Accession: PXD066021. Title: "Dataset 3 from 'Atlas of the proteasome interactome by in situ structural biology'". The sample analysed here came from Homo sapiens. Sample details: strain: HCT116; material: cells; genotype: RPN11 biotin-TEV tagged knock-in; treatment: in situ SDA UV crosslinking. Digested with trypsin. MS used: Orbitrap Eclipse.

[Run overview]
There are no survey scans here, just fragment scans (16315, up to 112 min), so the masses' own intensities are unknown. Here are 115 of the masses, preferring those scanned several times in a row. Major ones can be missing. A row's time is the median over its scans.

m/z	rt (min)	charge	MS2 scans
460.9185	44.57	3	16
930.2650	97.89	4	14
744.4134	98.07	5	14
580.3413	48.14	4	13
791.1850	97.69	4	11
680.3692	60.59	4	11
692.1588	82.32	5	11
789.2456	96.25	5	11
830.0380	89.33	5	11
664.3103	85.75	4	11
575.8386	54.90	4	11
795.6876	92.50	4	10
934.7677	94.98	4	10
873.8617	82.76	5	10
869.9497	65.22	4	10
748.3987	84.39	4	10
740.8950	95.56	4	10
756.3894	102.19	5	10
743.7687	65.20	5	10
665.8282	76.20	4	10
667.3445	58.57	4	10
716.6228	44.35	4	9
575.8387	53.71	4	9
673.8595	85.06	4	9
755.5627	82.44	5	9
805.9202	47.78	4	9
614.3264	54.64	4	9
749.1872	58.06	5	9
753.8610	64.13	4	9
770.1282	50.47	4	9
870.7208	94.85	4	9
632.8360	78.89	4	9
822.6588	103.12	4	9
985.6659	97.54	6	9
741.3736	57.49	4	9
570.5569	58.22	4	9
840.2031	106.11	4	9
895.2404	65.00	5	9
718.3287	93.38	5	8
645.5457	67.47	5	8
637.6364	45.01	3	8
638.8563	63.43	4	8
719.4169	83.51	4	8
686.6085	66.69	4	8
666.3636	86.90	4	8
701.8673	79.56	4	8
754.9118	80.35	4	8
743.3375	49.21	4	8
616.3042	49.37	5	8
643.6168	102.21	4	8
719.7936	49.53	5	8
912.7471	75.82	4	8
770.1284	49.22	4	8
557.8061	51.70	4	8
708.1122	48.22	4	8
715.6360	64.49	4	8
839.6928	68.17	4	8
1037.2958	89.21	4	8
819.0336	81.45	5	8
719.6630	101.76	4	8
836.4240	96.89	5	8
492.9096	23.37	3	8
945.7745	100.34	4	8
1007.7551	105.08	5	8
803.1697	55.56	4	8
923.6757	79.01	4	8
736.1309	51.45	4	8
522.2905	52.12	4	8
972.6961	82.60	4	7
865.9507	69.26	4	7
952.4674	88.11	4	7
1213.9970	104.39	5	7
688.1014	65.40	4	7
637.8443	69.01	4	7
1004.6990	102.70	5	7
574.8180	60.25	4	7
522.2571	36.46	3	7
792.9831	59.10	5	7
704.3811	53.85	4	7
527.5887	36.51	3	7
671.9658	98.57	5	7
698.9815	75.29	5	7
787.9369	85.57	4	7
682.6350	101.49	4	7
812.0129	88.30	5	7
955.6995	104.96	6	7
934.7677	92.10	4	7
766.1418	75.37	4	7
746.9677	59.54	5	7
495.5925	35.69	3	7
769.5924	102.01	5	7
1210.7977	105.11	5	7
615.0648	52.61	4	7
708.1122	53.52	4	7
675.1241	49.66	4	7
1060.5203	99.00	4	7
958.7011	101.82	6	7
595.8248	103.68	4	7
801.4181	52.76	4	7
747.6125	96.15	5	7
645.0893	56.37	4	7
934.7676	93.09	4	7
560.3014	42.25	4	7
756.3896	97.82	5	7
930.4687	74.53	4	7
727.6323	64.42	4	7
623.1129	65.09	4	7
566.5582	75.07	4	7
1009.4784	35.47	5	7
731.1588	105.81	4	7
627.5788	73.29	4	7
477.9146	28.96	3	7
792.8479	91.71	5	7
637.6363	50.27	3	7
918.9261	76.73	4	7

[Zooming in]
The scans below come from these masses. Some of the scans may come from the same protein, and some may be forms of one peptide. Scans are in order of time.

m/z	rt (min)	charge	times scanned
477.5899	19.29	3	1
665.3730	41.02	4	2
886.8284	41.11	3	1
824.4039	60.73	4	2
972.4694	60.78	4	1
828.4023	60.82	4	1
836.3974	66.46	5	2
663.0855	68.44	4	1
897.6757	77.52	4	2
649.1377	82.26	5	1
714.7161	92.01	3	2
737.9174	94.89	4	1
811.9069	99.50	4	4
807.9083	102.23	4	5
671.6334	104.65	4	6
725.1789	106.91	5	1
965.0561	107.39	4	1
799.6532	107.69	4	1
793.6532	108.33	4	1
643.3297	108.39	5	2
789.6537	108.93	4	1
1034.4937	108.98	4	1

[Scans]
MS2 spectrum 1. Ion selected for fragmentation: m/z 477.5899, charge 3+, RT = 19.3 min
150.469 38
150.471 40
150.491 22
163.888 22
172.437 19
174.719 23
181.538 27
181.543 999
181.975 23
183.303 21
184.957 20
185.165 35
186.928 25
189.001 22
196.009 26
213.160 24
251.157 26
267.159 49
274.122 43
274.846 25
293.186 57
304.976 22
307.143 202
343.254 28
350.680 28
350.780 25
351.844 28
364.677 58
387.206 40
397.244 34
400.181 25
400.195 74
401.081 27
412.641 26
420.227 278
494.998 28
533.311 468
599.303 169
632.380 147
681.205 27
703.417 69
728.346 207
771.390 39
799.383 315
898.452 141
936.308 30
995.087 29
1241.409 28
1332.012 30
Peak labels: {"420.227": "y3 +C(+57.02)IK", "533.311": "y4 +L", "267.159": "y4^2", "599.303": "b5", "898.452": "b8 +IAD", "387.206": "internal-LC(+57.02)I"}
First choice: EELQVIADLC(+57.02)IK
ID confidence: 0.80
Alternative assignments: something else 0.20
Protein: Kynurenine--oxoglutarate transaminase 3 (KYAT3, Q6YP21), if the peptide is right

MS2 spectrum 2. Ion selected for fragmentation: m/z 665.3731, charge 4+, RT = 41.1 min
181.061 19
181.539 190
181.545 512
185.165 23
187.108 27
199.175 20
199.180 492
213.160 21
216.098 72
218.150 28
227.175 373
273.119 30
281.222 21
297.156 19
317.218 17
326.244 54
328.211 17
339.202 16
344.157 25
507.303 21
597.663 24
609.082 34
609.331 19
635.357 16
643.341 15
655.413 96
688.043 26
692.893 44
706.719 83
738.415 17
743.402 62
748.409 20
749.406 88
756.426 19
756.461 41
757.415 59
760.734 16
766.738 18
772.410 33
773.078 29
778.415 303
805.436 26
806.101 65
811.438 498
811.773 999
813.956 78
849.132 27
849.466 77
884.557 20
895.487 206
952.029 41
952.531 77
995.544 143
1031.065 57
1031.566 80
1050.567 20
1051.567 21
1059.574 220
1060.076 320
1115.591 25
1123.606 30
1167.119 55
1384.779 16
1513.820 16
Peak labels: {"218.150": "y2 +AK", "317.218": "y3 +V", "655.413": "y6 +PLQ", "328.211": "y6^2", "756.461": "y7 +T", "884.557": "y8 +K", "507.303": "y9^2 +E", "1384.779": "y12 +NKE", "692.893": "y12^2", "1513.820": "y13 +E", "757.415": "y13^2", "813.956": "y14^2 +I", "895.487": "y15^2 +Y", "995.544": "y17^2 +SI", "1031.065": "y18^2 +A", "1059.574": "y19^2 +G", "706.719": "y19^3", "1123.606": "y20^2 +Q", "749.406": "y20^3", "1167.119": "y21^2 +S", "778.415": "y21^3", "811.438": "y22^3 +V", "849.132": "y23^3 +L", "227.175": "b2 +LL", "326.244": "b3 +V", "756.426": "b8", "748.409": "y13-18^2", "805.436": "y14-17^2", "1050.567": "y19-18^2", "738.415": "b8-18", "199.180": "a2", "185.165": "internal-LV-28", "187.108": "internal-VS", "213.160": "internal-LV", "216.098": "internal-SQ", "273.119": "internal-SQG", "339.202": "internal-PLQ", "344.157": "internal-SQGA", "811.773": "y22^3+i", "849.466": "y23^3+i", "1031.566": "y18^2+i", "1060.076": "y19^2+i"}
First choice: LLVSQGASIYIENKEEKTPLQVAK
ID confidence: 0.99
Protein: 26S proteasome non-ATPase regulatory subunit 10 (PSMD10, O75832)

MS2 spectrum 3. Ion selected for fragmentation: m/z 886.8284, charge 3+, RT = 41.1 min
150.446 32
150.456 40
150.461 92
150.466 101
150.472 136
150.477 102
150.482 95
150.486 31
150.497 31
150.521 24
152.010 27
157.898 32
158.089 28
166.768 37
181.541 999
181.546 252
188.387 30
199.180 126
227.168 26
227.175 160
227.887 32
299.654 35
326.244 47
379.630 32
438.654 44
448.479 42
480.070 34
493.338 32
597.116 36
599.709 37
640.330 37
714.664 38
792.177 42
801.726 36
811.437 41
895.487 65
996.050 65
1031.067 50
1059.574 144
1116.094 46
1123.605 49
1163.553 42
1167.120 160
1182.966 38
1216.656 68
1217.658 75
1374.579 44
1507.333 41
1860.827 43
The same neutral mass as scan 2, at another charge and at about the same time. The peaks in common include that scan's b2, b3, y15^2, y18^2, y19^2, y20^2, y21^2 and y22^3.
Peak labels: {"895.487": "y15^2", "1031.067": "y18^2 +ASI", "1059.574": "y19^2 +G", "1123.605": "y20^2 +Q", "1167.120": "y21^2 +S", "1216.656": "y22^2 +V", "811.437": "y22^3", "227.175": "b2 +LL", "326.244": "b3 +V", "199.180": "a2"}
First choice: LLVSQGASIYIENKEEKTPLQVAK
ID confidence: 0.90
Protein: 26S proteasome non-ATPase regulatory subunit 10 (PSMD10, O75832)

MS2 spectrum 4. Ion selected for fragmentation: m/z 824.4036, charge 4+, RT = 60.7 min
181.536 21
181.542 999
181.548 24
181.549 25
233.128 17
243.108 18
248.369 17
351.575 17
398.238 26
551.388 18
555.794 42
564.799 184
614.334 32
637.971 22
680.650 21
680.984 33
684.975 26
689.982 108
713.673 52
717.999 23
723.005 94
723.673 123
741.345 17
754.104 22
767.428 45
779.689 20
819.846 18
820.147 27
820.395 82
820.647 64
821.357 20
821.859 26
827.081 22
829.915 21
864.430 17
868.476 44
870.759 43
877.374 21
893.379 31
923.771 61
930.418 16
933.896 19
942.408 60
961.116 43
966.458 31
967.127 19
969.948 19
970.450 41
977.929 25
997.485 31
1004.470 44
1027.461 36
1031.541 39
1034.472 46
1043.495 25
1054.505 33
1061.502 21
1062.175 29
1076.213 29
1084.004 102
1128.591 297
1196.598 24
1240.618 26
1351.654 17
Peak labels: {"767.428": "y7", "868.476": "y8 +T", "1031.541": "y9 +Y", "1128.591": "y10 +P", "564.799": "y10^2", "614.334": "y11^2 +V", "864.430": "y15^2", "997.485": "y17^2 +HE", "1054.505": "y18^2 +N", "923.771": "y24^3", "966.458": "y25^3 +Q", "1004.470": "y26^3 +N", "398.238": "b4", "969.948": "b17^2", "1034.472": "b18^2 +E", "689.982": "b18^3", "1084.004": "b19^2 +V", "723.005": "b19^3", "555.794": "y10-18^2", "820.395": "y14-17^2", "820.147": "p-17^4", "970.450": "b17^2+i"}
First choice: LGLNQC(+57.02)MSGIINHEAYHEVPYTTSFTLAK
ID confidence: 0.90
Protein: Serine/threonine-protein kinase Nek9 (NEK9, Q8TD19)

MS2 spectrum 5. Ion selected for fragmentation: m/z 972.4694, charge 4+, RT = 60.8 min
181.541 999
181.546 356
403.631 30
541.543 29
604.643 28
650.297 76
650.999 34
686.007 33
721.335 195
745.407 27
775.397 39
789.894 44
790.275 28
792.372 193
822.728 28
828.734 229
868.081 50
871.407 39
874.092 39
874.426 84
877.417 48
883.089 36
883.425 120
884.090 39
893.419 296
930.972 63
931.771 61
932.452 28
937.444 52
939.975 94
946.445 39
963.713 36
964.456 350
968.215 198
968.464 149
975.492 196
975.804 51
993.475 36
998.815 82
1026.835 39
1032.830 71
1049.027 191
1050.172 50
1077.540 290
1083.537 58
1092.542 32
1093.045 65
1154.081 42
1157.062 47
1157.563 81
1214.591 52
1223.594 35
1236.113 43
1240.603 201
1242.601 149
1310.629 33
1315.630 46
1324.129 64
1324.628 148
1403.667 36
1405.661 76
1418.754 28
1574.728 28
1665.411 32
Peak labels: {"650.297": "y6", "721.335": "y7 +A", "792.372": "y8 +A", "893.419": "y9 +T", "964.456": "y10 +A", "1077.540": "y11 +L", "1240.603": "y12 +Y", "1403.667": "y13 +Y", "1574.728": "y15 +NG", "932.452": "b8", "1223.594": "b11 +PGH", "1310.629": "b12 +S", "883.425": "b17^2", "939.975": "b18^2 +I", "975.492": "b19^2 +A", "1049.027": "b20^2 +F", "1092.542": "b21^2 +S", "1157.062": "b22^2 +E", "1242.601": "b24^2 +NG", "828.734": "b24^3", "1324.129": "b25^2 +Y", "883.089": "b25^3", "1405.661": "b26^2 +Y", "937.444": "b26^3", "998.815": "b28^3 +LA", "946.445": "y10-18", "874.426": "b17-18^2", "930.972": "b18-18^2", "1083.537": "b21-18^2", "968.215": "p-17^4", "968.464": "p-17^4+i", "1093.045": "b21^2+i", "1157.563": "b22^2+i", "1324.628": "b25^2+i"}
First choice: ERTNVANFPGHSGPITSIAFSENGYYLATAADDSSVK
ID confidence: 0.90
Protein: Pre-mRNA-processing factor 19 (PRPF19, Q9UMS4)

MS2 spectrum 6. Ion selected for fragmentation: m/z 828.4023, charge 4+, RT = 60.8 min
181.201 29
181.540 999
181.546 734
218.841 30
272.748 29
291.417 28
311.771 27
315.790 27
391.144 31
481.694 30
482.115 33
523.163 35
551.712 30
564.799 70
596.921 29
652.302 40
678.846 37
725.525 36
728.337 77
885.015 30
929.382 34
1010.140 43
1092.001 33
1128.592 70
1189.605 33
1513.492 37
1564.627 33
Against scan 4, the neutral mass is about 15.99 Da heavier. The peaks in common include scan 4's y10 and y10^2. Shifted by that mass, divided by the ion's charge: that scan's b19^2 to 1092.001, b19^3 to 728.337.
Peak labels: {"1128.592": "y10", "564.799": "y10^2", "652.302": "b17^3", "1092.001": "b19^2 +EV", "728.337": "b19^3"}
First choice: LGLNQC(+57.02)M(+15.99)SGIINHEAYHEVPYTTSFTLAK
ID confidence: 0.60
Alternative assignments: something else 0.40
Protein: Serine/threonine-protein kinase Nek9 (NEK9, Q8TD19), if the peptide is right

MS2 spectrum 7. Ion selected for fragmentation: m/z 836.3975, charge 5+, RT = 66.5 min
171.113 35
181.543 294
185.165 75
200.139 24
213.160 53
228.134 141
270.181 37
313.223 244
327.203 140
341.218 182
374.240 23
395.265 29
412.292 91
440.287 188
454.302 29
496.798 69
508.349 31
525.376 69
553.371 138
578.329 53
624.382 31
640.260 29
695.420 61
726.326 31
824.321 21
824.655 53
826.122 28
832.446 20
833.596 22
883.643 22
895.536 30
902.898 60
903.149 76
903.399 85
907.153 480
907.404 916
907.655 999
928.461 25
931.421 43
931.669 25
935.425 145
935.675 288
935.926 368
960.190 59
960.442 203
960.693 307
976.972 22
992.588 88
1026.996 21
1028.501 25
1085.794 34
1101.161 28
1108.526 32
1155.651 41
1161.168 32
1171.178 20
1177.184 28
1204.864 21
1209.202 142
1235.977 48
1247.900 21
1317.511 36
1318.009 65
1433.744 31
Peak labels: {"374.240": "y3 +VQK", "624.382": "y5 +HL", "695.420": "y6 +A", "895.536": "y8 +SI", "992.588": "y9 +P", "496.798": "y9^2", "1155.651": "y10 +Y", "578.329": "y10^2", "1433.744": "y12 +YD", "1026.996": "y17^2", "1108.526": "y18^2 +Y", "1209.202": "y30^3", "171.113": "b2 +LG", "228.134": "b3 +G", "341.218": "b4 +I", "440.287": "b5 +V", "553.371": "b6 +L", "200.139": "a3", "313.223": "a4", "412.292": "a5", "525.376": "a6"}
First choice: LGGIVLPNDGQC(+57.02)HLENNMYTMSHYYDYPSIAHLVQK
ID confidence: 0.90
Protein: Integrin beta-1 (ITGB1, P05556)

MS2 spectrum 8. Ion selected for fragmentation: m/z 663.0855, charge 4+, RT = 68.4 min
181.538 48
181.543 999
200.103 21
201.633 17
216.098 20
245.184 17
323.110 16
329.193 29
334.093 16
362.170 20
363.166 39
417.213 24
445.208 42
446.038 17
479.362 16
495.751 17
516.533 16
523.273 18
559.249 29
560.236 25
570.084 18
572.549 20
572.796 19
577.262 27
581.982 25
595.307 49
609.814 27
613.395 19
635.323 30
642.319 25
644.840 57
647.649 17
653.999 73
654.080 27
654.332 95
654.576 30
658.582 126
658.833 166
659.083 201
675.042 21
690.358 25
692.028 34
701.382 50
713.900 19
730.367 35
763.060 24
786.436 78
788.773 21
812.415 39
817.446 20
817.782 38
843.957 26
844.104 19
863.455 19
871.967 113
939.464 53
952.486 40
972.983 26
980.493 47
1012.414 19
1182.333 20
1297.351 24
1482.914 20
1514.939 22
Peak labels: {"329.193": "y3 +PGR", "523.273": "y5 +GH", "939.464": "y9", "595.307": "y11^2 +HI", "644.840": "y12^2 +V", "701.382": "y13^2 +L", "786.436": "y15^2 +GL", "871.967": "y17^2 +GN", "980.493": "y19^2 +GC(+57.02)", "653.999": "y19^3", "763.060": "y22^3 +VDL", "572.549": "y22^4", "216.098": "b2 +QS", "363.166": "b3 +F", "577.262": "b5 +VD", "863.455": "y17-17^2", "445.208": "b4-17", "559.249": "b5-18", "560.236": "b5-17", "658.582": "p-18^4", "658.833": "p-17^4", "362.170": "internal-FVD", "572.796": "y22^4+i", "654.332": "y19^3+i", "659.083": "p-17^4+i"}
First choice: QSFVDLGC(+57.02)GNGLLVHILSSEGHPGR
ID confidence: 0.99
Protein: Probable tRNA (uracil-O(2)-)-methyltransferase (TRMT44, Q8IYL2)

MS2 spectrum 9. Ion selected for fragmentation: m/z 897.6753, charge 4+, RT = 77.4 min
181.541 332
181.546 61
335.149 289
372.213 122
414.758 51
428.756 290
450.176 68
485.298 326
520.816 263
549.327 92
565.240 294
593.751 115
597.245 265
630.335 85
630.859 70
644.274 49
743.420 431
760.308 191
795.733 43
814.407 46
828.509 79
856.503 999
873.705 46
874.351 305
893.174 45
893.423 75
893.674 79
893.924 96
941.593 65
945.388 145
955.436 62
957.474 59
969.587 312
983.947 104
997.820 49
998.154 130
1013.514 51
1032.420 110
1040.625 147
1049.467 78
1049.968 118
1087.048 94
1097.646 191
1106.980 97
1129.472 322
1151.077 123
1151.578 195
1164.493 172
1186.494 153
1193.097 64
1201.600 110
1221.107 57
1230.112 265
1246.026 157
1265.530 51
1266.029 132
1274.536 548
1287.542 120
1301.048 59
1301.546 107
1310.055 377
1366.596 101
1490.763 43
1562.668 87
Peak labels: {"1129.472": "y10", "1186.494": "y11 +G", "1201.600": "b22^2", "1230.112": "b23^2 +G", "1193.097": "b22-17^2", "1221.107": "b23-18^2", "893.174": "p-18^4", "893.423": "p-17^4", "893.674": "p-17^4+i", "893.924": "p-17^4+2i"}
First choice: ARSELLTTVSLASM(+15.99)QEESLLPEGEDTFLSESDS
ID confidence: 0.30
Alternative assignments: something else 0.70
Protein: General transcription factor 3C polypeptide 1 (GTF3C1, Q12789), if the peptide is right

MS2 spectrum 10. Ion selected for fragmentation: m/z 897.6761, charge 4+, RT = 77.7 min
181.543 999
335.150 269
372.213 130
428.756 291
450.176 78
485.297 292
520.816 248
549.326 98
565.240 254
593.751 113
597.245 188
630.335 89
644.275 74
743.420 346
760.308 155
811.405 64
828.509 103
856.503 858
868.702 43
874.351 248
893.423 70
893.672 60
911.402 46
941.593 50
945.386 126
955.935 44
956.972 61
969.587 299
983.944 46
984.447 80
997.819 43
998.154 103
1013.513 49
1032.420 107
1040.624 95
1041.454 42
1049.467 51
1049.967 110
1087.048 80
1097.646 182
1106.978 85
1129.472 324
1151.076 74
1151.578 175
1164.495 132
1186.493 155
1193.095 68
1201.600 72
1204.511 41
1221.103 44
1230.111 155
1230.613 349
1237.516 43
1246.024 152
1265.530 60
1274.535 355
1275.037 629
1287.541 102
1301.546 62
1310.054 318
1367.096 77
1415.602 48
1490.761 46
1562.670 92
Peak labels: {"1129.472": "y10", "1186.493": "y11 +G", "1201.600": "b22^2", "1230.111": "b23^2 +G", "1193.095": "b22-17^2", "1221.103": "b23-18^2", "893.423": "p-17^4", "893.672": "p-17^4+i", "1230.613": "b23^2+i"}
First choice: ARSELLTTVSLASM(+15.99)QEESLLPEGEDTFLSESDS
ID confidence: 0.30
Alternative assignments: something else 0.70
Protein: General transcription factor 3C polypeptide 1 (GTF3C1, Q12789), if the peptide is right

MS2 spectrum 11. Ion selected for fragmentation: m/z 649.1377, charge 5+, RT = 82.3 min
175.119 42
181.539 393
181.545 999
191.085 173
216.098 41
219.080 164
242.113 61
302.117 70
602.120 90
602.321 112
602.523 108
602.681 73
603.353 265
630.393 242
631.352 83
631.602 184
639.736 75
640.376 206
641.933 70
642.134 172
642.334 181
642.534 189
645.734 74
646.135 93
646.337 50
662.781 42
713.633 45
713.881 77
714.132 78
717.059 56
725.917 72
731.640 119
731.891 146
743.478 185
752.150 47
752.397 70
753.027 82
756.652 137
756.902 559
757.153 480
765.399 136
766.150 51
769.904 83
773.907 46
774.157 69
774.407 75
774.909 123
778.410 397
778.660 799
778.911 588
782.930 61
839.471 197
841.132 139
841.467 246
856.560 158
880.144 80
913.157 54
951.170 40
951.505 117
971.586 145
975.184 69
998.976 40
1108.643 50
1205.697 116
Peak labels: {"175.119": "y1 +R", "630.393": "y5", "743.478": "y6 +I", "856.560": "y7 +L", "971.586": "y8 +D", "1108.643": "y9 +H", "1205.697": "y10 +P", "603.353": "y10^2", "782.930": "y13^2 +DLM", "839.471": "y14^2 +I", "602.681": "y15^3 +K", "640.376": "y16^3 +L", "717.059": "y18^3 +DD", "841.132": "y21^3 +PFK", "913.157": "y23^3 +TD", "951.170": "y24^3 +N", "219.080": "b2 +MS", "302.117": "b3-18", "191.085": "a2", "645.734": "p-17^5", "841.467": "y21^3+i", "951.505": "y24^3+i"}
First choice: MSTANTDPFKDDLKIDLMPHDLITQLLR
ID confidence: 0.99
Protein: Gamma-tubulin complex component 2 (TUBGCP2, Q9BSJ2)

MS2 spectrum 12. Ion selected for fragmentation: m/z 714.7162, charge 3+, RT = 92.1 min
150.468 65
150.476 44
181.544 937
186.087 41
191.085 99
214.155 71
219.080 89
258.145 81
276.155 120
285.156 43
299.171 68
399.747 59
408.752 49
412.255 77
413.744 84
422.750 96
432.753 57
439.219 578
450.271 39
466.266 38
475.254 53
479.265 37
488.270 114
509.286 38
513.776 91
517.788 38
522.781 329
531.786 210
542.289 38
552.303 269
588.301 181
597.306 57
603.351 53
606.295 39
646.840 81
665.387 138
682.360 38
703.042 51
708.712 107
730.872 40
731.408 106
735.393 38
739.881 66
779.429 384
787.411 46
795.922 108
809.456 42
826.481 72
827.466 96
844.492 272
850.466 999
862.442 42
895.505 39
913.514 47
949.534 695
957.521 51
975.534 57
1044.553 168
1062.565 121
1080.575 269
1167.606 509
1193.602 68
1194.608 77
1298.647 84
Peak labels: {"276.155": "y2 +EK", "439.219": "y3 +Y", "552.303": "y4 +L", "665.387": "y5 +L", "779.429": "y6 +N", "850.466": "y7 +A", "949.534": "y8 +V", "1080.575": "y9 +M", "1167.606": "y10 +S", "1298.647": "y11 +M", "731.408": "b6", "844.492": "b7 +L", "422.750": "b7^2", "975.534": "b8 +M", "488.270": "b8^2", "1062.565": "b9 +S", "531.786": "b9^2", "1193.602": "b10 +M", "597.306": "b10^2", "646.840": "b11^2 +V", "682.360": "b12^2 +A", "795.922": "b14^2 +NL", "258.145": "y2-18", "466.266": "y8-18^2", "450.271": "b4-17", "826.481": "b7-18", "827.466": "b7-17", "413.744": "b7-18^2", "957.521": "b8-18", "479.265": "b8-18^2", "1044.553": "b9-18", "522.781": "b9-18^2", "588.301": "b10-18^2", "730.872": "b13-17^2", "787.411": "b14-17^2", "214.155": "a2", "708.712": "p-18^3", "186.087": "internal-AN", "191.085": "internal-MS-28", "219.080": "internal-MS", "285.156": "internal-VAN", "299.171": "internal-ANL", "412.255": "internal-ANLL", "475.254": "internal-PYTL", "606.295": "internal-PYTLM", "1194.608": "b10+i"}
First choice: QIKPYTLMSMVANLLYEK
ID confidence: 0.99
Protein: Proteasome subunit beta type-3 (PSMB3, P49720)

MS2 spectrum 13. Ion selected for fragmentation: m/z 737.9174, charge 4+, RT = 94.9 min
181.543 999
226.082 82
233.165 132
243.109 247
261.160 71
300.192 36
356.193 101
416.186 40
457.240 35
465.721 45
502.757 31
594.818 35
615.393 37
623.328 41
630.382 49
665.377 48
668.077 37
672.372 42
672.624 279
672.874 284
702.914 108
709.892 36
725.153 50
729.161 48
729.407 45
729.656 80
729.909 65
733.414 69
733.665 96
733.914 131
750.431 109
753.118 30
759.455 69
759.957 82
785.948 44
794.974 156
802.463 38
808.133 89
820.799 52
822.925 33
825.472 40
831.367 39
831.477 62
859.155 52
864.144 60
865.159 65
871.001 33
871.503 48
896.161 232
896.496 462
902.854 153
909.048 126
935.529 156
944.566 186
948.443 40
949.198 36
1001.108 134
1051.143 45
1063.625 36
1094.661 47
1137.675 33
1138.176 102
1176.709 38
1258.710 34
Peak labels: {"615.393": "y5", "1258.710": "y11", "665.377": "y12^2 +A", "750.431": "y14^2 +GL", "785.948": "y15^2 +A", "871.001": "y17^2 +GL", "896.161": "y25^3", "672.372": "y25^4", "261.160": "b2 +IF", "594.818": "b10-18^2", "623.328": "b11-18^2", "233.165": "a2", "672.624": "y25^4+i", "672.874": "y25^4+2i", "871.503": "y17^2+i", "896.496": "y25^3+i"}
First choice: IFPMGDRLYIGLAGLATDVQTVAQRLK selected as M+2
ID confidence: 0.85
Alternative assignments: something else 0.15
Protein: Proteasome subunit beta type-3 (PSMB3, P49720)

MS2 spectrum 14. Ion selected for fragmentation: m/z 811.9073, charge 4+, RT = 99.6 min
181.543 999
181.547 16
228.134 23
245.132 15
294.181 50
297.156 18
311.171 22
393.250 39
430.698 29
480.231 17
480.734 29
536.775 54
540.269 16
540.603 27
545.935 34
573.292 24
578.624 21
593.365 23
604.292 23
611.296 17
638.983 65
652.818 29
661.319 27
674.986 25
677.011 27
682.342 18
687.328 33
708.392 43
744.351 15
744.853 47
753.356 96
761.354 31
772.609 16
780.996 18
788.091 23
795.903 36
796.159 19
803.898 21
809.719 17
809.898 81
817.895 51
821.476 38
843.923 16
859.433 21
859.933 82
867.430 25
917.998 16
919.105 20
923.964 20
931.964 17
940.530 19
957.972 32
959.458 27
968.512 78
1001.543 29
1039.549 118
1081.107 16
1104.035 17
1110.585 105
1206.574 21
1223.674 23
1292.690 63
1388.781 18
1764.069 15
Peak labels: {"294.181": "y2 +FK", "393.250": "y3 +V", "593.365": "y5 +TV", "708.392": "y6 +D", "821.476": "y7 +L", "968.512": "y8 +M(+15.99)", "1039.549": "y9 +A", "1110.585": "y10 +A", "1223.674": "y11 +L", "430.698": "b7^2", "959.458": "b8 +V", "480.231": "b8^2", "536.775": "b9^2 +L", "761.354": "b13^2", "817.895": "b14^2 +I", "867.430": "b15^2 +V", "578.624": "b15^3", "795.903": "p-64^4", "796.159": "p-64^4+i"}
First choice: HLEEHVDVLM(+15.99)TSNIVQC(+57.02)LAAM(+15.99)LDTVVFK
ID confidence: 0.99
Protein: 26S proteasome non-ATPase regulatory subunit 14 (PSMD14, O00487)

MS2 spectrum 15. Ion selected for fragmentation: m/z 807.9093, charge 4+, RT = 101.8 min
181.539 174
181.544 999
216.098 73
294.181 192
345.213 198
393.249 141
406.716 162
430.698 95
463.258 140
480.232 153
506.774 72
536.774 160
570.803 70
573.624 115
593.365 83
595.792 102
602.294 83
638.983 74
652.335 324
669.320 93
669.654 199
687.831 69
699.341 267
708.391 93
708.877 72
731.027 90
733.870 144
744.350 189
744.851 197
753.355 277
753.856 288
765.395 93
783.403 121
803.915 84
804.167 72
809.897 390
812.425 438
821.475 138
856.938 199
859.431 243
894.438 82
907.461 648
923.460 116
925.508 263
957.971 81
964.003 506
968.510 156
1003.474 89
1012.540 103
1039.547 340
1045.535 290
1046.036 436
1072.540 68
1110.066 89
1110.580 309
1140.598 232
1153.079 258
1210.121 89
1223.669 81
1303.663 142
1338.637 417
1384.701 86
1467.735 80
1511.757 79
Against scan 14, the neutral mass is about 15.99 Da lighter. The peaks in common include scan 14's y3, y5, y6, y7, y8, y9, y10 and y11. Moved by the same mass, divided by the ion's charge: that scan's b13^2 to 753.355, b14^2 to 809.897, b15^2 to 859.431.
Peak labels: {"294.181": "y2 +FK", "393.249": "y3 +V", "593.365": "y5 +TV", "708.391": "y6 +D", "821.475": "y7 +L", "968.510": "y8 +M(+15.99)", "1039.547": "y9 +A", "1110.580": "y10 +A", "1223.669": "y11 +L", "1511.757": "y13 +QC(+57.02)", "907.461": "y24^3", "430.698": "b7^2", "480.232": "b8^2 +V", "1072.540": "b9 +L", "536.774": "b9^2", "602.294": "b10^2 +M", "753.355": "b13^2 +TSN", "809.897": "b14^2 +I", "859.431": "b15^2 +V", "923.460": "b16^2 +Q", "1003.474": "b17^2 +C(+57.02)", "669.320": "b17^3", "744.350": "b13-18^2", "669.654": "b17^3+i", "744.851": "b13-18^2+i", "753.856": "b13^2+i"}
First choice: HLEEHVDVLMTSNIVQC(+57.02)LAAM(+15.99)LDTVVFK
ID confidence: 0.99
Protein: 26S proteasome non-ATPase regulatory subunit 14 (PSMD14, O00487)
Likely co-fragmented peptide: GRDLEQILSQYITFVKPAFEEFC(+57.02)LPTK [z=4] - y3 345.213, b6 699.341, y6 765.395, b7 812.425, y7 894.438, b8 925.508, b9 1012.540, b10 1140.598, b11 1303.663, y11 1338.637

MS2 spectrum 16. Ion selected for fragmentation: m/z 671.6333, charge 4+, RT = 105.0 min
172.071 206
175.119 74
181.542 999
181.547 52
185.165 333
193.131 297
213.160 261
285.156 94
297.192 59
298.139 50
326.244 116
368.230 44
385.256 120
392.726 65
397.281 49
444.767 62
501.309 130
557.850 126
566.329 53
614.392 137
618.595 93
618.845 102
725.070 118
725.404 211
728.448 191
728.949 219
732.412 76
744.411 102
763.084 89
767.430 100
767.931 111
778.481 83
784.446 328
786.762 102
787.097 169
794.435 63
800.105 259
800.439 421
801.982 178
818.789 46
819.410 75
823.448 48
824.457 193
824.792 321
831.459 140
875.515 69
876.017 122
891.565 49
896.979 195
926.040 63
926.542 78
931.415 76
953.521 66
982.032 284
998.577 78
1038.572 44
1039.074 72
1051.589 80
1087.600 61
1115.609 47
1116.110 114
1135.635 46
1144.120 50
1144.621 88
Peak labels: {"175.119": "y1 +R", "784.446": "y6", "392.726": "y6^2", "998.577": "y8 +TI", "1135.635": "y9 +H", "767.430": "y13^2", "831.459": "y14^2 +Q", "896.979": "y15^2 +M", "953.521": "y16^2 +L", "982.032": "y17^2 +G", "1038.572": "y18^2 +L", "725.070": "y19^3 +P", "1115.609": "y20^2 +G", "1144.120": "y21^2 +G", "763.084": "y21^3", "786.762": "y22^3 +A", "824.457": "y23^3 +L", "618.595": "y23^4", "213.160": "b2 +LV", "326.244": "b3 +L", "397.281": "b4 +A", "778.481": "b9", "891.565": "b10 +L", "185.165": "a2", "618.845": "y23^4+i", "725.404": "y19^3+i", "767.931": "y13^2+i", "787.097": "y22^3+i", "824.792": "y23^3+i", "1039.074": "y18^2+i", "1116.110": "y20^2+i", "1144.621": "y21^2+i"}
First choice: LVLAGGPLGLMQAVLDHTIPYLHVR
ID confidence: 0.99
Protein: Isovaleryl-CoA dehydrogenase, mitochondrial (IVD, P26440)

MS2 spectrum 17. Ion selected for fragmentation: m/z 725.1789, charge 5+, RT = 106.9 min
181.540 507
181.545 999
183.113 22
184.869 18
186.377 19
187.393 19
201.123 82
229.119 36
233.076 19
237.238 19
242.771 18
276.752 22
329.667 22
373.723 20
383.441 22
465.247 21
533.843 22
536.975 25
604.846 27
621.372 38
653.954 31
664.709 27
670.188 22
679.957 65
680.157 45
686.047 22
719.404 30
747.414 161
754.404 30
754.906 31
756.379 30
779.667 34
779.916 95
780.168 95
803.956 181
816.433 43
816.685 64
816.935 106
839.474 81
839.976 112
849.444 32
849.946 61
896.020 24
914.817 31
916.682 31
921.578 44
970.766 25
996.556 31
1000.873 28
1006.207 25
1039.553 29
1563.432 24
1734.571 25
Peak labels: {"621.372": "y5", "604.846": "y10^2", "747.414": "y13^2 +GLD", "803.956": "y14^2 +L", "839.474": "y15^2 +A", "896.020": "y16^2 +L", "229.119": "b2 +EV", "201.123": "a2", "839.976": "y15^2+i"}
First choice: EVMFTEEDVKFYLAELALGLDHLHSLGIIYR
ID confidence: 0.60
Alternative assignments: something else 0.40
Protein: Ribosomal protein S6 kinase alpha-1 (RPS6KA1, Q15418), if the peptide is right

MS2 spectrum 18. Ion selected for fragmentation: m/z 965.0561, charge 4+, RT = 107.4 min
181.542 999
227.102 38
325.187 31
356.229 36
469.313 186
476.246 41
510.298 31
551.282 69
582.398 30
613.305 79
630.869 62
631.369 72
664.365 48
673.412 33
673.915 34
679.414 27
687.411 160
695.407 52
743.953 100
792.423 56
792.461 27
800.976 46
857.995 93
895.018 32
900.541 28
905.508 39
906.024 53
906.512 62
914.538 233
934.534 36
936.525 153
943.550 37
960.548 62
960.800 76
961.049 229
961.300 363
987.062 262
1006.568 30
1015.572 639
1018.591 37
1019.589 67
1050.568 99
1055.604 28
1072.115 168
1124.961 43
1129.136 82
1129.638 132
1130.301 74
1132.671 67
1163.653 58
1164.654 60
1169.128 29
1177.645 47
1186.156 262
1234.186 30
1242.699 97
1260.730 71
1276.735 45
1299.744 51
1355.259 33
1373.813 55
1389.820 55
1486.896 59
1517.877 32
Peak labels: {"476.246": "y6", "613.305": "y7 +H", "936.525": "y10 +PLL", "1050.568": "y11 +N", "1163.653": "y12 +L", "1276.735": "y13 +L", "1389.820": "y14 +L", "1517.877": "y15 +Q", "895.018": "y18^2 +ASL", "987.062": "y20^2 +PS", "1015.572": "y21^2 +G", "1072.115": "y22^2 +L", "1129.136": "y23^2 +N", "1186.156": "y24^2 +N", "1242.699": "y25^2 +L", "1130.301": "y33^3", "356.229": "b4", "469.313": "b5 +L", "695.407": "b7 +PE", "792.461": "b8 +P", "906.512": "b9 +N", "1019.589": "b10 +I", "510.298": "b10^2", "1132.671": "b11 +L", "1260.730": "b12 +Q", "630.869": "b12^2", "1373.813": "b13 +L", "687.411": "b13^2", "1486.896": "b14 +L", "743.953": "b14^2", "800.976": "b15^2 +N", "857.995": "b16^2 +N", "914.538": "b17^2 +L", "1006.568": "y21-18^2", "1177.645": "y24-17^2", "1234.186": "y25-17^2", "906.024": "b17-17^2", "934.534": "b18-17^2", "960.548": "p-18^4", "960.800": "p-17^4", "227.102": "internal-PE", "325.187": "internal-PNI", "551.282": "internal-PEPNI", "664.365": "internal-PEPNIL", "679.414": "internal-PNILQL", "631.369": "b12^2+i", "961.049": "p-17^4+i", "961.300": "p-17^4+2i", "1129.638": "y23^2+i", "1164.654": "y12+i"}
First choice: GKGLLPEPNILQLLNNLGPSASLQLLLNPLLHGSAGGK
ID confidence: 0.99
Protein: Ribonucleoprotein PTB-binding 1 (RAVER1, Q8IY67)

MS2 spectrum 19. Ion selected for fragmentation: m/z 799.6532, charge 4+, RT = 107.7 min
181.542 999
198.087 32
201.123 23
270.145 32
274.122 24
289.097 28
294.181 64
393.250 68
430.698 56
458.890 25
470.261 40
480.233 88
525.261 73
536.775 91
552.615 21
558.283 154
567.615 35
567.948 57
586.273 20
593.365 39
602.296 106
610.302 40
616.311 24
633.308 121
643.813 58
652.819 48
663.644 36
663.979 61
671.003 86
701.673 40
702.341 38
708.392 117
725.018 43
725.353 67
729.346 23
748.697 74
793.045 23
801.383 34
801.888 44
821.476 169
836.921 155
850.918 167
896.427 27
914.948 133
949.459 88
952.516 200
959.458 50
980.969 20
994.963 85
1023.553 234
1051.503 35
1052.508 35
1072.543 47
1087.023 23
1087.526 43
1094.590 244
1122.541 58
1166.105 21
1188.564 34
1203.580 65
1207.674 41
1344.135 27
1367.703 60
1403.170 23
Against scan 15, the neutral mass is about 33.02 Da lighter. Recurring here: scan 15's b9, b9^2, b10^2, y2, y3, y5, y6 and y7.
Peak labels: {"294.181": "y2 +FK", "393.250": "y3 +V", "593.365": "y5 +TV", "708.392": "y6 +D", "821.476": "y7 +L", "952.516": "y8 +M", "1023.553": "y9 +A", "1094.590": "y10 +A", "1207.674": "y11 +L", "1367.703": "y12 +C(+57.02)", "430.698": "b7^2", "959.458": "b8 +V", "480.233": "b8^2", "1072.543": "b9 +L", "536.775": "b9^2", "1203.580": "b10 +M", "602.296": "b10^2", "652.819": "b11^2 +T", "801.383": "b14^2 +SN(-17.03)I", "850.918": "b15^2 +V", "567.615": "b15^3", "914.948": "b16^2 +Q", "610.302": "b16^3", "994.963": "b17^2 +C(+57.02)", "663.644": "b17^3", "1051.503": "b18^2 +L", "1087.023": "b19^2 +A", "725.018": "b19^3", "1122.541": "b20^2 +A", "748.697": "b20^3", "643.813": "b11-18^2", "1344.135": "b24-17^2", "201.123": "internal-TV", "274.122": "internal-C(+57.02)L", "289.097": "internal-QC(+57.02)", "567.948": "b15^3+i", "663.979": "b17^3+i", "725.353": "b19^3+i", "801.888": "b14^2+i", "1087.526": "b19^2+i"}
First choice: HLEEHVDVLMTSN(-17.03)IVQC(+57.02)LAAMLDTVVFK
ID confidence: 0.70
Alternative assignments: something else 0.30
Protein: 26S proteasome non-ATPase regulatory subunit 14 (PSMD14, O00487), if the peptide is right

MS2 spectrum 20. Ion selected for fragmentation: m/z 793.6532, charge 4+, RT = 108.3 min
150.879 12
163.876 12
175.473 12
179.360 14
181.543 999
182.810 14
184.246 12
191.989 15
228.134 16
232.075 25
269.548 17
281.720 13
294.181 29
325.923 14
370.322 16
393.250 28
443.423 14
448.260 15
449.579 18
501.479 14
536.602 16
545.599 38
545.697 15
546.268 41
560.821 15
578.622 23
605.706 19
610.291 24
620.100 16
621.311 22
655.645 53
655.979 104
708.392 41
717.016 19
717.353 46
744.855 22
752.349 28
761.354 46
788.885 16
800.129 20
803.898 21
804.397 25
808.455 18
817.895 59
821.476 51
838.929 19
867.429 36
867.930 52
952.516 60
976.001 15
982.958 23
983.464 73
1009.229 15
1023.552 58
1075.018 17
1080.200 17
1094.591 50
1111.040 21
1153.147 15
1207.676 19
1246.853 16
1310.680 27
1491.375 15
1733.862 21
Compared with scan 15, the neutral mass is about 57.02 Da lighter. Recurring here: that scan's y2, y3, y6 and y7.
Peak labels: {"294.181": "y2 +FK", "393.250": "y3 +V", "708.392": "y6 +DTV", "821.476": "y7 +L", "952.516": "y8 +M", "1023.552": "y9 +A", "1094.591": "y10 +A", "1207.676": "y11 +L", "1310.680": "y12 +C", "610.291": "b10^2", "761.354": "b13^2 +TSN", "817.895": "b14^2 +I", "545.599": "b14^3", "1733.862": "b15 +V", "867.429": "b15^2", "578.622": "b15^3", "621.311": "b16^3 +Q", "982.958": "b17^2 +C", "655.645": "b17^3", "1075.018": "b19^2 +LA", "717.016": "b19^3", "752.349": "b13-18^2", "655.979": "b17^3+i", "717.353": "b19^3+i", "867.930": "b15^2+i"}
First choice: HLEEHVDVLM(+15.99)TSNIVQCLAAMLDTVVFK
ID confidence: 0.85
Alternative assignments: something else 0.15
Protein: 26S proteasome non-ATPase regulatory subunit 14 (PSMD14, O00487)

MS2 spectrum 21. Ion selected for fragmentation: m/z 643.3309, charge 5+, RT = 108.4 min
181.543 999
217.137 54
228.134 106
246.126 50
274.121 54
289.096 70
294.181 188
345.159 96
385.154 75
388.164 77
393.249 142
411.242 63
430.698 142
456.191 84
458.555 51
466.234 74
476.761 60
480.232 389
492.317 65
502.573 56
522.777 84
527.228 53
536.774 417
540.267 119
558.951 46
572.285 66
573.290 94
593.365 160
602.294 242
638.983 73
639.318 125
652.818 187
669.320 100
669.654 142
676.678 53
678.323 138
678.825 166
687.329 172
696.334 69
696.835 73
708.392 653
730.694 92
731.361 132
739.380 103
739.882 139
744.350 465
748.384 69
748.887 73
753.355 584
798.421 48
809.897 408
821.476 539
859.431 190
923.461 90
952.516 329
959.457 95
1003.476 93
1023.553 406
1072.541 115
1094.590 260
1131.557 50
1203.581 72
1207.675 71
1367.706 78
Against scan 15, this peptide measures about 15.99 Da lighter. Recurring here: scan 15's b16^2, b17^2, b17^3, y2, y3, y5, y6 and y7. Shifted by that mass: that scan's y8 to 952.516, y9 to 1023.553, y10 to 1094.590, y11 to 1207.675.
Peak labels: {"294.181": "y2 +FK", "393.249": "y3 +V", "492.317": "y4 +V", "593.365": "y5 +T", "708.392": "y6 +D", "821.476": "y7 +L", "411.242": "y7^2", "952.516": "y8 +M", "476.761": "y8^2", "1023.553": "y9 +A", "1094.590": "y10 +A", "1207.675": "y11 +L", "1367.706": "y12 +C(+57.02)", "748.384": "y13^2 +Q", "430.698": "b7^2", "959.457": "b8 +V", "480.232": "b8^2", "1072.541": "b9 +L", "536.774": "b9^2", "1203.581": "b10 +M", "602.294": "b10^2", "652.818": "b11^2 +T", "696.334": "b12^2 +S", "753.355": "b13^2 +N", "502.573": "b13^3", "809.897": "b14^2 +I", "540.267": "b14^3", "859.431": "b15^2 +V", "573.290": "b15^3", "923.461": "b16^2 +Q", "1003.476": "b17^2 +C(+57.02)", "669.320": "b17^3", "730.694": "b19^3 +LA", "739.380": "y13-18^2", "687.329": "b12-18^2", "744.350": "b13-18^2", "228.134": "internal-NI", "246.126": "internal-C(+57.02)L-28", "274.121": "internal-C(+57.02)L", "289.096": "internal-QC(+57.02)", "345.159": "internal-C(+57.02)LA", "388.164": "internal-VQC(+57.02)", "669.654": "b17^3+i", "696.835": "b12^2+i", "739.882": "y13-18^2+i", "748.887": "y13^2+i"}
First choice: HLEEHVDVLMTSNIVQC(+57.02)LAAMLDTVVFK
ID confidence: 0.99
Protein: 26S proteasome non-ATPase regulatory subunit 14 (PSMD14, O00487)

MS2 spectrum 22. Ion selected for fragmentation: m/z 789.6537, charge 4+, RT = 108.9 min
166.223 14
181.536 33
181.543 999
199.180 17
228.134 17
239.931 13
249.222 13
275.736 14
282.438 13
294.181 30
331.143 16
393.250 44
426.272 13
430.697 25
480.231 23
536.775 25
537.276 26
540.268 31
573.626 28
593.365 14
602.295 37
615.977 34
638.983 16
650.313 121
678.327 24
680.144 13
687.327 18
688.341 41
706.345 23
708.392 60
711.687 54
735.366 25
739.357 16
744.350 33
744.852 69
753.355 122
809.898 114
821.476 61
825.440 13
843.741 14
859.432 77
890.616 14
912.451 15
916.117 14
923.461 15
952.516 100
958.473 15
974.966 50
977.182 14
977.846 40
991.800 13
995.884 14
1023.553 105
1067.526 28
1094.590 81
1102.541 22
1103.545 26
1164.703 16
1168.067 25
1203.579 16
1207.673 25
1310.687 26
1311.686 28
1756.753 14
Relative to scan 21, this peptide measures about 57.03 Da lighter. Recurring here: that scan's y3, y5, y6, y7, y8, y9, y10 and y11. Shifted by that mass, divided by the ion's charge: scan 21's b17^2 to 974.966, b17^3 to 650.313, b19^3 to 711.687, y12 to 1310.687.
Peak labels: {"294.181": "y2 +FK", "393.250": "y3 +V", "593.365": "y5 +TV", "708.392": "y6 +D", "821.476": "y7 +L", "952.516": "y8 +M", "1023.553": "y9 +A", "1094.590": "y10 +A", "1207.673": "y11 +L", "1310.687": "y12 +C", "430.697": "b7^2", "480.231": "b8^2 +V", "536.775": "b9^2 +L", "1203.579": "b10 +M", "602.295": "b10^2", "753.355": "b13^2 +TSN", "809.898": "b14^2 +I", "540.268": "b14^3", "859.432": "b15^2 +V", "923.461": "b16^2 +Q", "615.977": "b16^3", "974.966": "b17^2 +C", "650.313": "b17^3", "711.687": "b19^3 +LA", "1102.541": "b20^2 +A", "735.366": "b20^3", "1168.067": "b21^2 +M", "687.327": "b12-18^2", "744.350": "b13-18^2", "228.134": "internal-NI", "331.143": "internal-VQC", "537.276": "b9^2+i", "1311.686": "y12+i"}
First choice: HLEEHVDVLMTSNIVQCLAAMLDTVVFK
ID confidence: 0.99
Protein: 26S proteasome non-ATPase regulatory subunit 14 (PSMD14, O00487)

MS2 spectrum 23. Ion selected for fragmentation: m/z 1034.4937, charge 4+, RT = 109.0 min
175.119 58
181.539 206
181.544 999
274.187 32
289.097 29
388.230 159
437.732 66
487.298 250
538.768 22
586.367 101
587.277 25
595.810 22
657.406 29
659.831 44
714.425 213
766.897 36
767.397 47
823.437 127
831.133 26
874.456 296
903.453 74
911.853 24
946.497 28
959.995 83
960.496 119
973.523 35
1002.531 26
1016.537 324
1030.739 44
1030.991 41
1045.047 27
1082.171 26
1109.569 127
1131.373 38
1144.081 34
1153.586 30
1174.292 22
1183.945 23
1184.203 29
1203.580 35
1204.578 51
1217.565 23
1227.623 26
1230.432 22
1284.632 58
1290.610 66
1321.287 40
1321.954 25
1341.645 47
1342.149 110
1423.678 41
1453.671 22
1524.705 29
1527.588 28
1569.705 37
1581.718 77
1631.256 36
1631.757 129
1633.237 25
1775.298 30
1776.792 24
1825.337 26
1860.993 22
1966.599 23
Peak labels: {"175.119": "y1 +R", "274.187": "y2 +V", "388.230": "y3 +N", "487.298": "y4 +V", "586.367": "y5 +V", "657.406": "y6 +A", "714.425": "y7 +G", "874.456": "y8 +C(+57.02)", "437.732": "y8^2", "973.523": "y9 +V", "1203.580": "y11 +DD", "1290.610": "y12 +S", "1453.671": "y13 +Y", "587.277": "b5", "538.768": "b8^2 +RFW", "659.831": "b10^2 +LE", "766.897": "b12^2 +TL", "823.437": "b13^2 +L", "903.453": "b14^2 +C(+57.02)", "959.995": "b15^2 +L", "1016.537": "b16^2 +I", "1045.047": "b17^2 +G", "1109.569": "b18^2 +E", "1341.645": "b22^2", "1581.718": "b26^2", "1631.256": "b27^2 +V", "1775.298": "b30^2 +C(+57.02)GA", "1144.081": "b19-18^2", "289.097": "internal-C(+57.02)GA", "767.397": "b12^2+i", "960.496": "b15^2+i", "1204.578": "y11+i", "1342.149": "b22^2+i", "1631.757": "b27^2+i"}
First choice: RSDLDRFWLETLLC(+57.02)LIGESFDDYSDDVC(+57.02)GAVVNVR
ID confidence: 0.99
Protein: Eukaryotic translation initiation factor 4E (EIF4E, P06730)

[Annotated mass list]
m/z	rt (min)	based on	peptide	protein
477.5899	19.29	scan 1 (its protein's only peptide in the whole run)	EELQVIADLC(+57.02)IK (uncertain)	KYAT3, if the peptide is right (rests on one peptide)
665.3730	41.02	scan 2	LLVSQGASIYIENKEEKTPLQVAK	PSMD10
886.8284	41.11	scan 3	LLVSQGASIYIENKEEKTPLQVAK	PSMD10
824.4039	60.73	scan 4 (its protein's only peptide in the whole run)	LGLNQC(+57.02)MSGIINHEAYHEVPYTTSFTLAK	NEK9 (rests on one peptide)
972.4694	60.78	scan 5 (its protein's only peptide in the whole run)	ERTNVANFPGHSGPITSIAFSENGYYLATAADDSSVK	PRPF19 (rests on one peptide)
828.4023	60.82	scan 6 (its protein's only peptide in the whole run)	LGLNQC(+57.02)M(+15.99)SGIINHEAYHEVPYTTSFTLAK (uncertain)	NEK9, if the peptide is right (rests on one peptide)
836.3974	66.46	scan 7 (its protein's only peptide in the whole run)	LGGIVLPNDGQC(+57.02)HLENNMYTMSHYYDYPSIAHLVQK	ITGB1 (rests on one peptide)
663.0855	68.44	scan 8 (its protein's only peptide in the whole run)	QSFVDLGC(+57.02)GNGLLVHILSSEGHPGR	TRMT44 (rests on one peptide)
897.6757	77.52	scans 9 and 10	ARSELLTTVSLASM(+15.99)QEESLLPEGEDTFLSESDS (only a guess)	GTF3C1, if the peptide is right
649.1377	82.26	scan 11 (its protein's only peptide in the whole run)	MSTANTDPFKDDLKIDLMPHDLITQLLR	TUBGCP2 (rests on one peptide)
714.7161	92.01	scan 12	QIKPYTLMSMVANLLYEK	PSMB3
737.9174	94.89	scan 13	IFPMGDRLYIGLAGLATDVQTVAQRLK selected as M+2	PSMB3
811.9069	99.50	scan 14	HLEEHVDVLM(+15.99)TSNIVQC(+57.02)LAAM(+15.99)LDTVVFK	PSMD14
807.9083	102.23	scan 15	HLEEHVDVLMTSNIVQC(+57.02)LAAM(+15.99)LDTVVFK	PSMD14
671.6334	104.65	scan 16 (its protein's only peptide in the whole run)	LVLAGGPLGLMQAVLDHTIPYLHVR	IVD (rests on one peptide)
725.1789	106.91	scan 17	EVMFTEEDVKFYLAELALGLDHLHSLGIIYR (uncertain)	RPS6KA1, if the peptide is right
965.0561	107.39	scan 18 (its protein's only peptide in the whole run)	GKGLLPEPNILQLLNNLGPSASLQLLLNPLLHGSAGGK	RAVER1 (rests on one peptide)
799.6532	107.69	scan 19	HLEEHVDVLMTSN(-17.03)IVQC(+57.02)LAAMLDTVVFK (uncertain)	PSMD14, if the peptide is right
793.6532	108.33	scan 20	HLEEHVDVLM(+15.99)TSNIVQCLAAMLDTVVFK	PSMD14
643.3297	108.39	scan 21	HLEEHVDVLMTSNIVQC(+57.02)LAAMLDTVVFK	PSMD14
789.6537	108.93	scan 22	HLEEHVDVLMTSNIVQCLAAMLDTVVFK	PSMD14
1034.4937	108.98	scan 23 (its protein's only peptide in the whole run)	RSDLDRFWLETLLC(+57.02)LIGESFDDYSDDVC(+57.02)GAVVNVR	EIF4E (rests on one peptide)

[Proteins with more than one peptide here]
- Scans 12 and 13: 2 peptides of Proteasome subunit beta type-3 (PSMB3, P49720). These scans cover residues 42-68 and 81-98 of its 205 residues.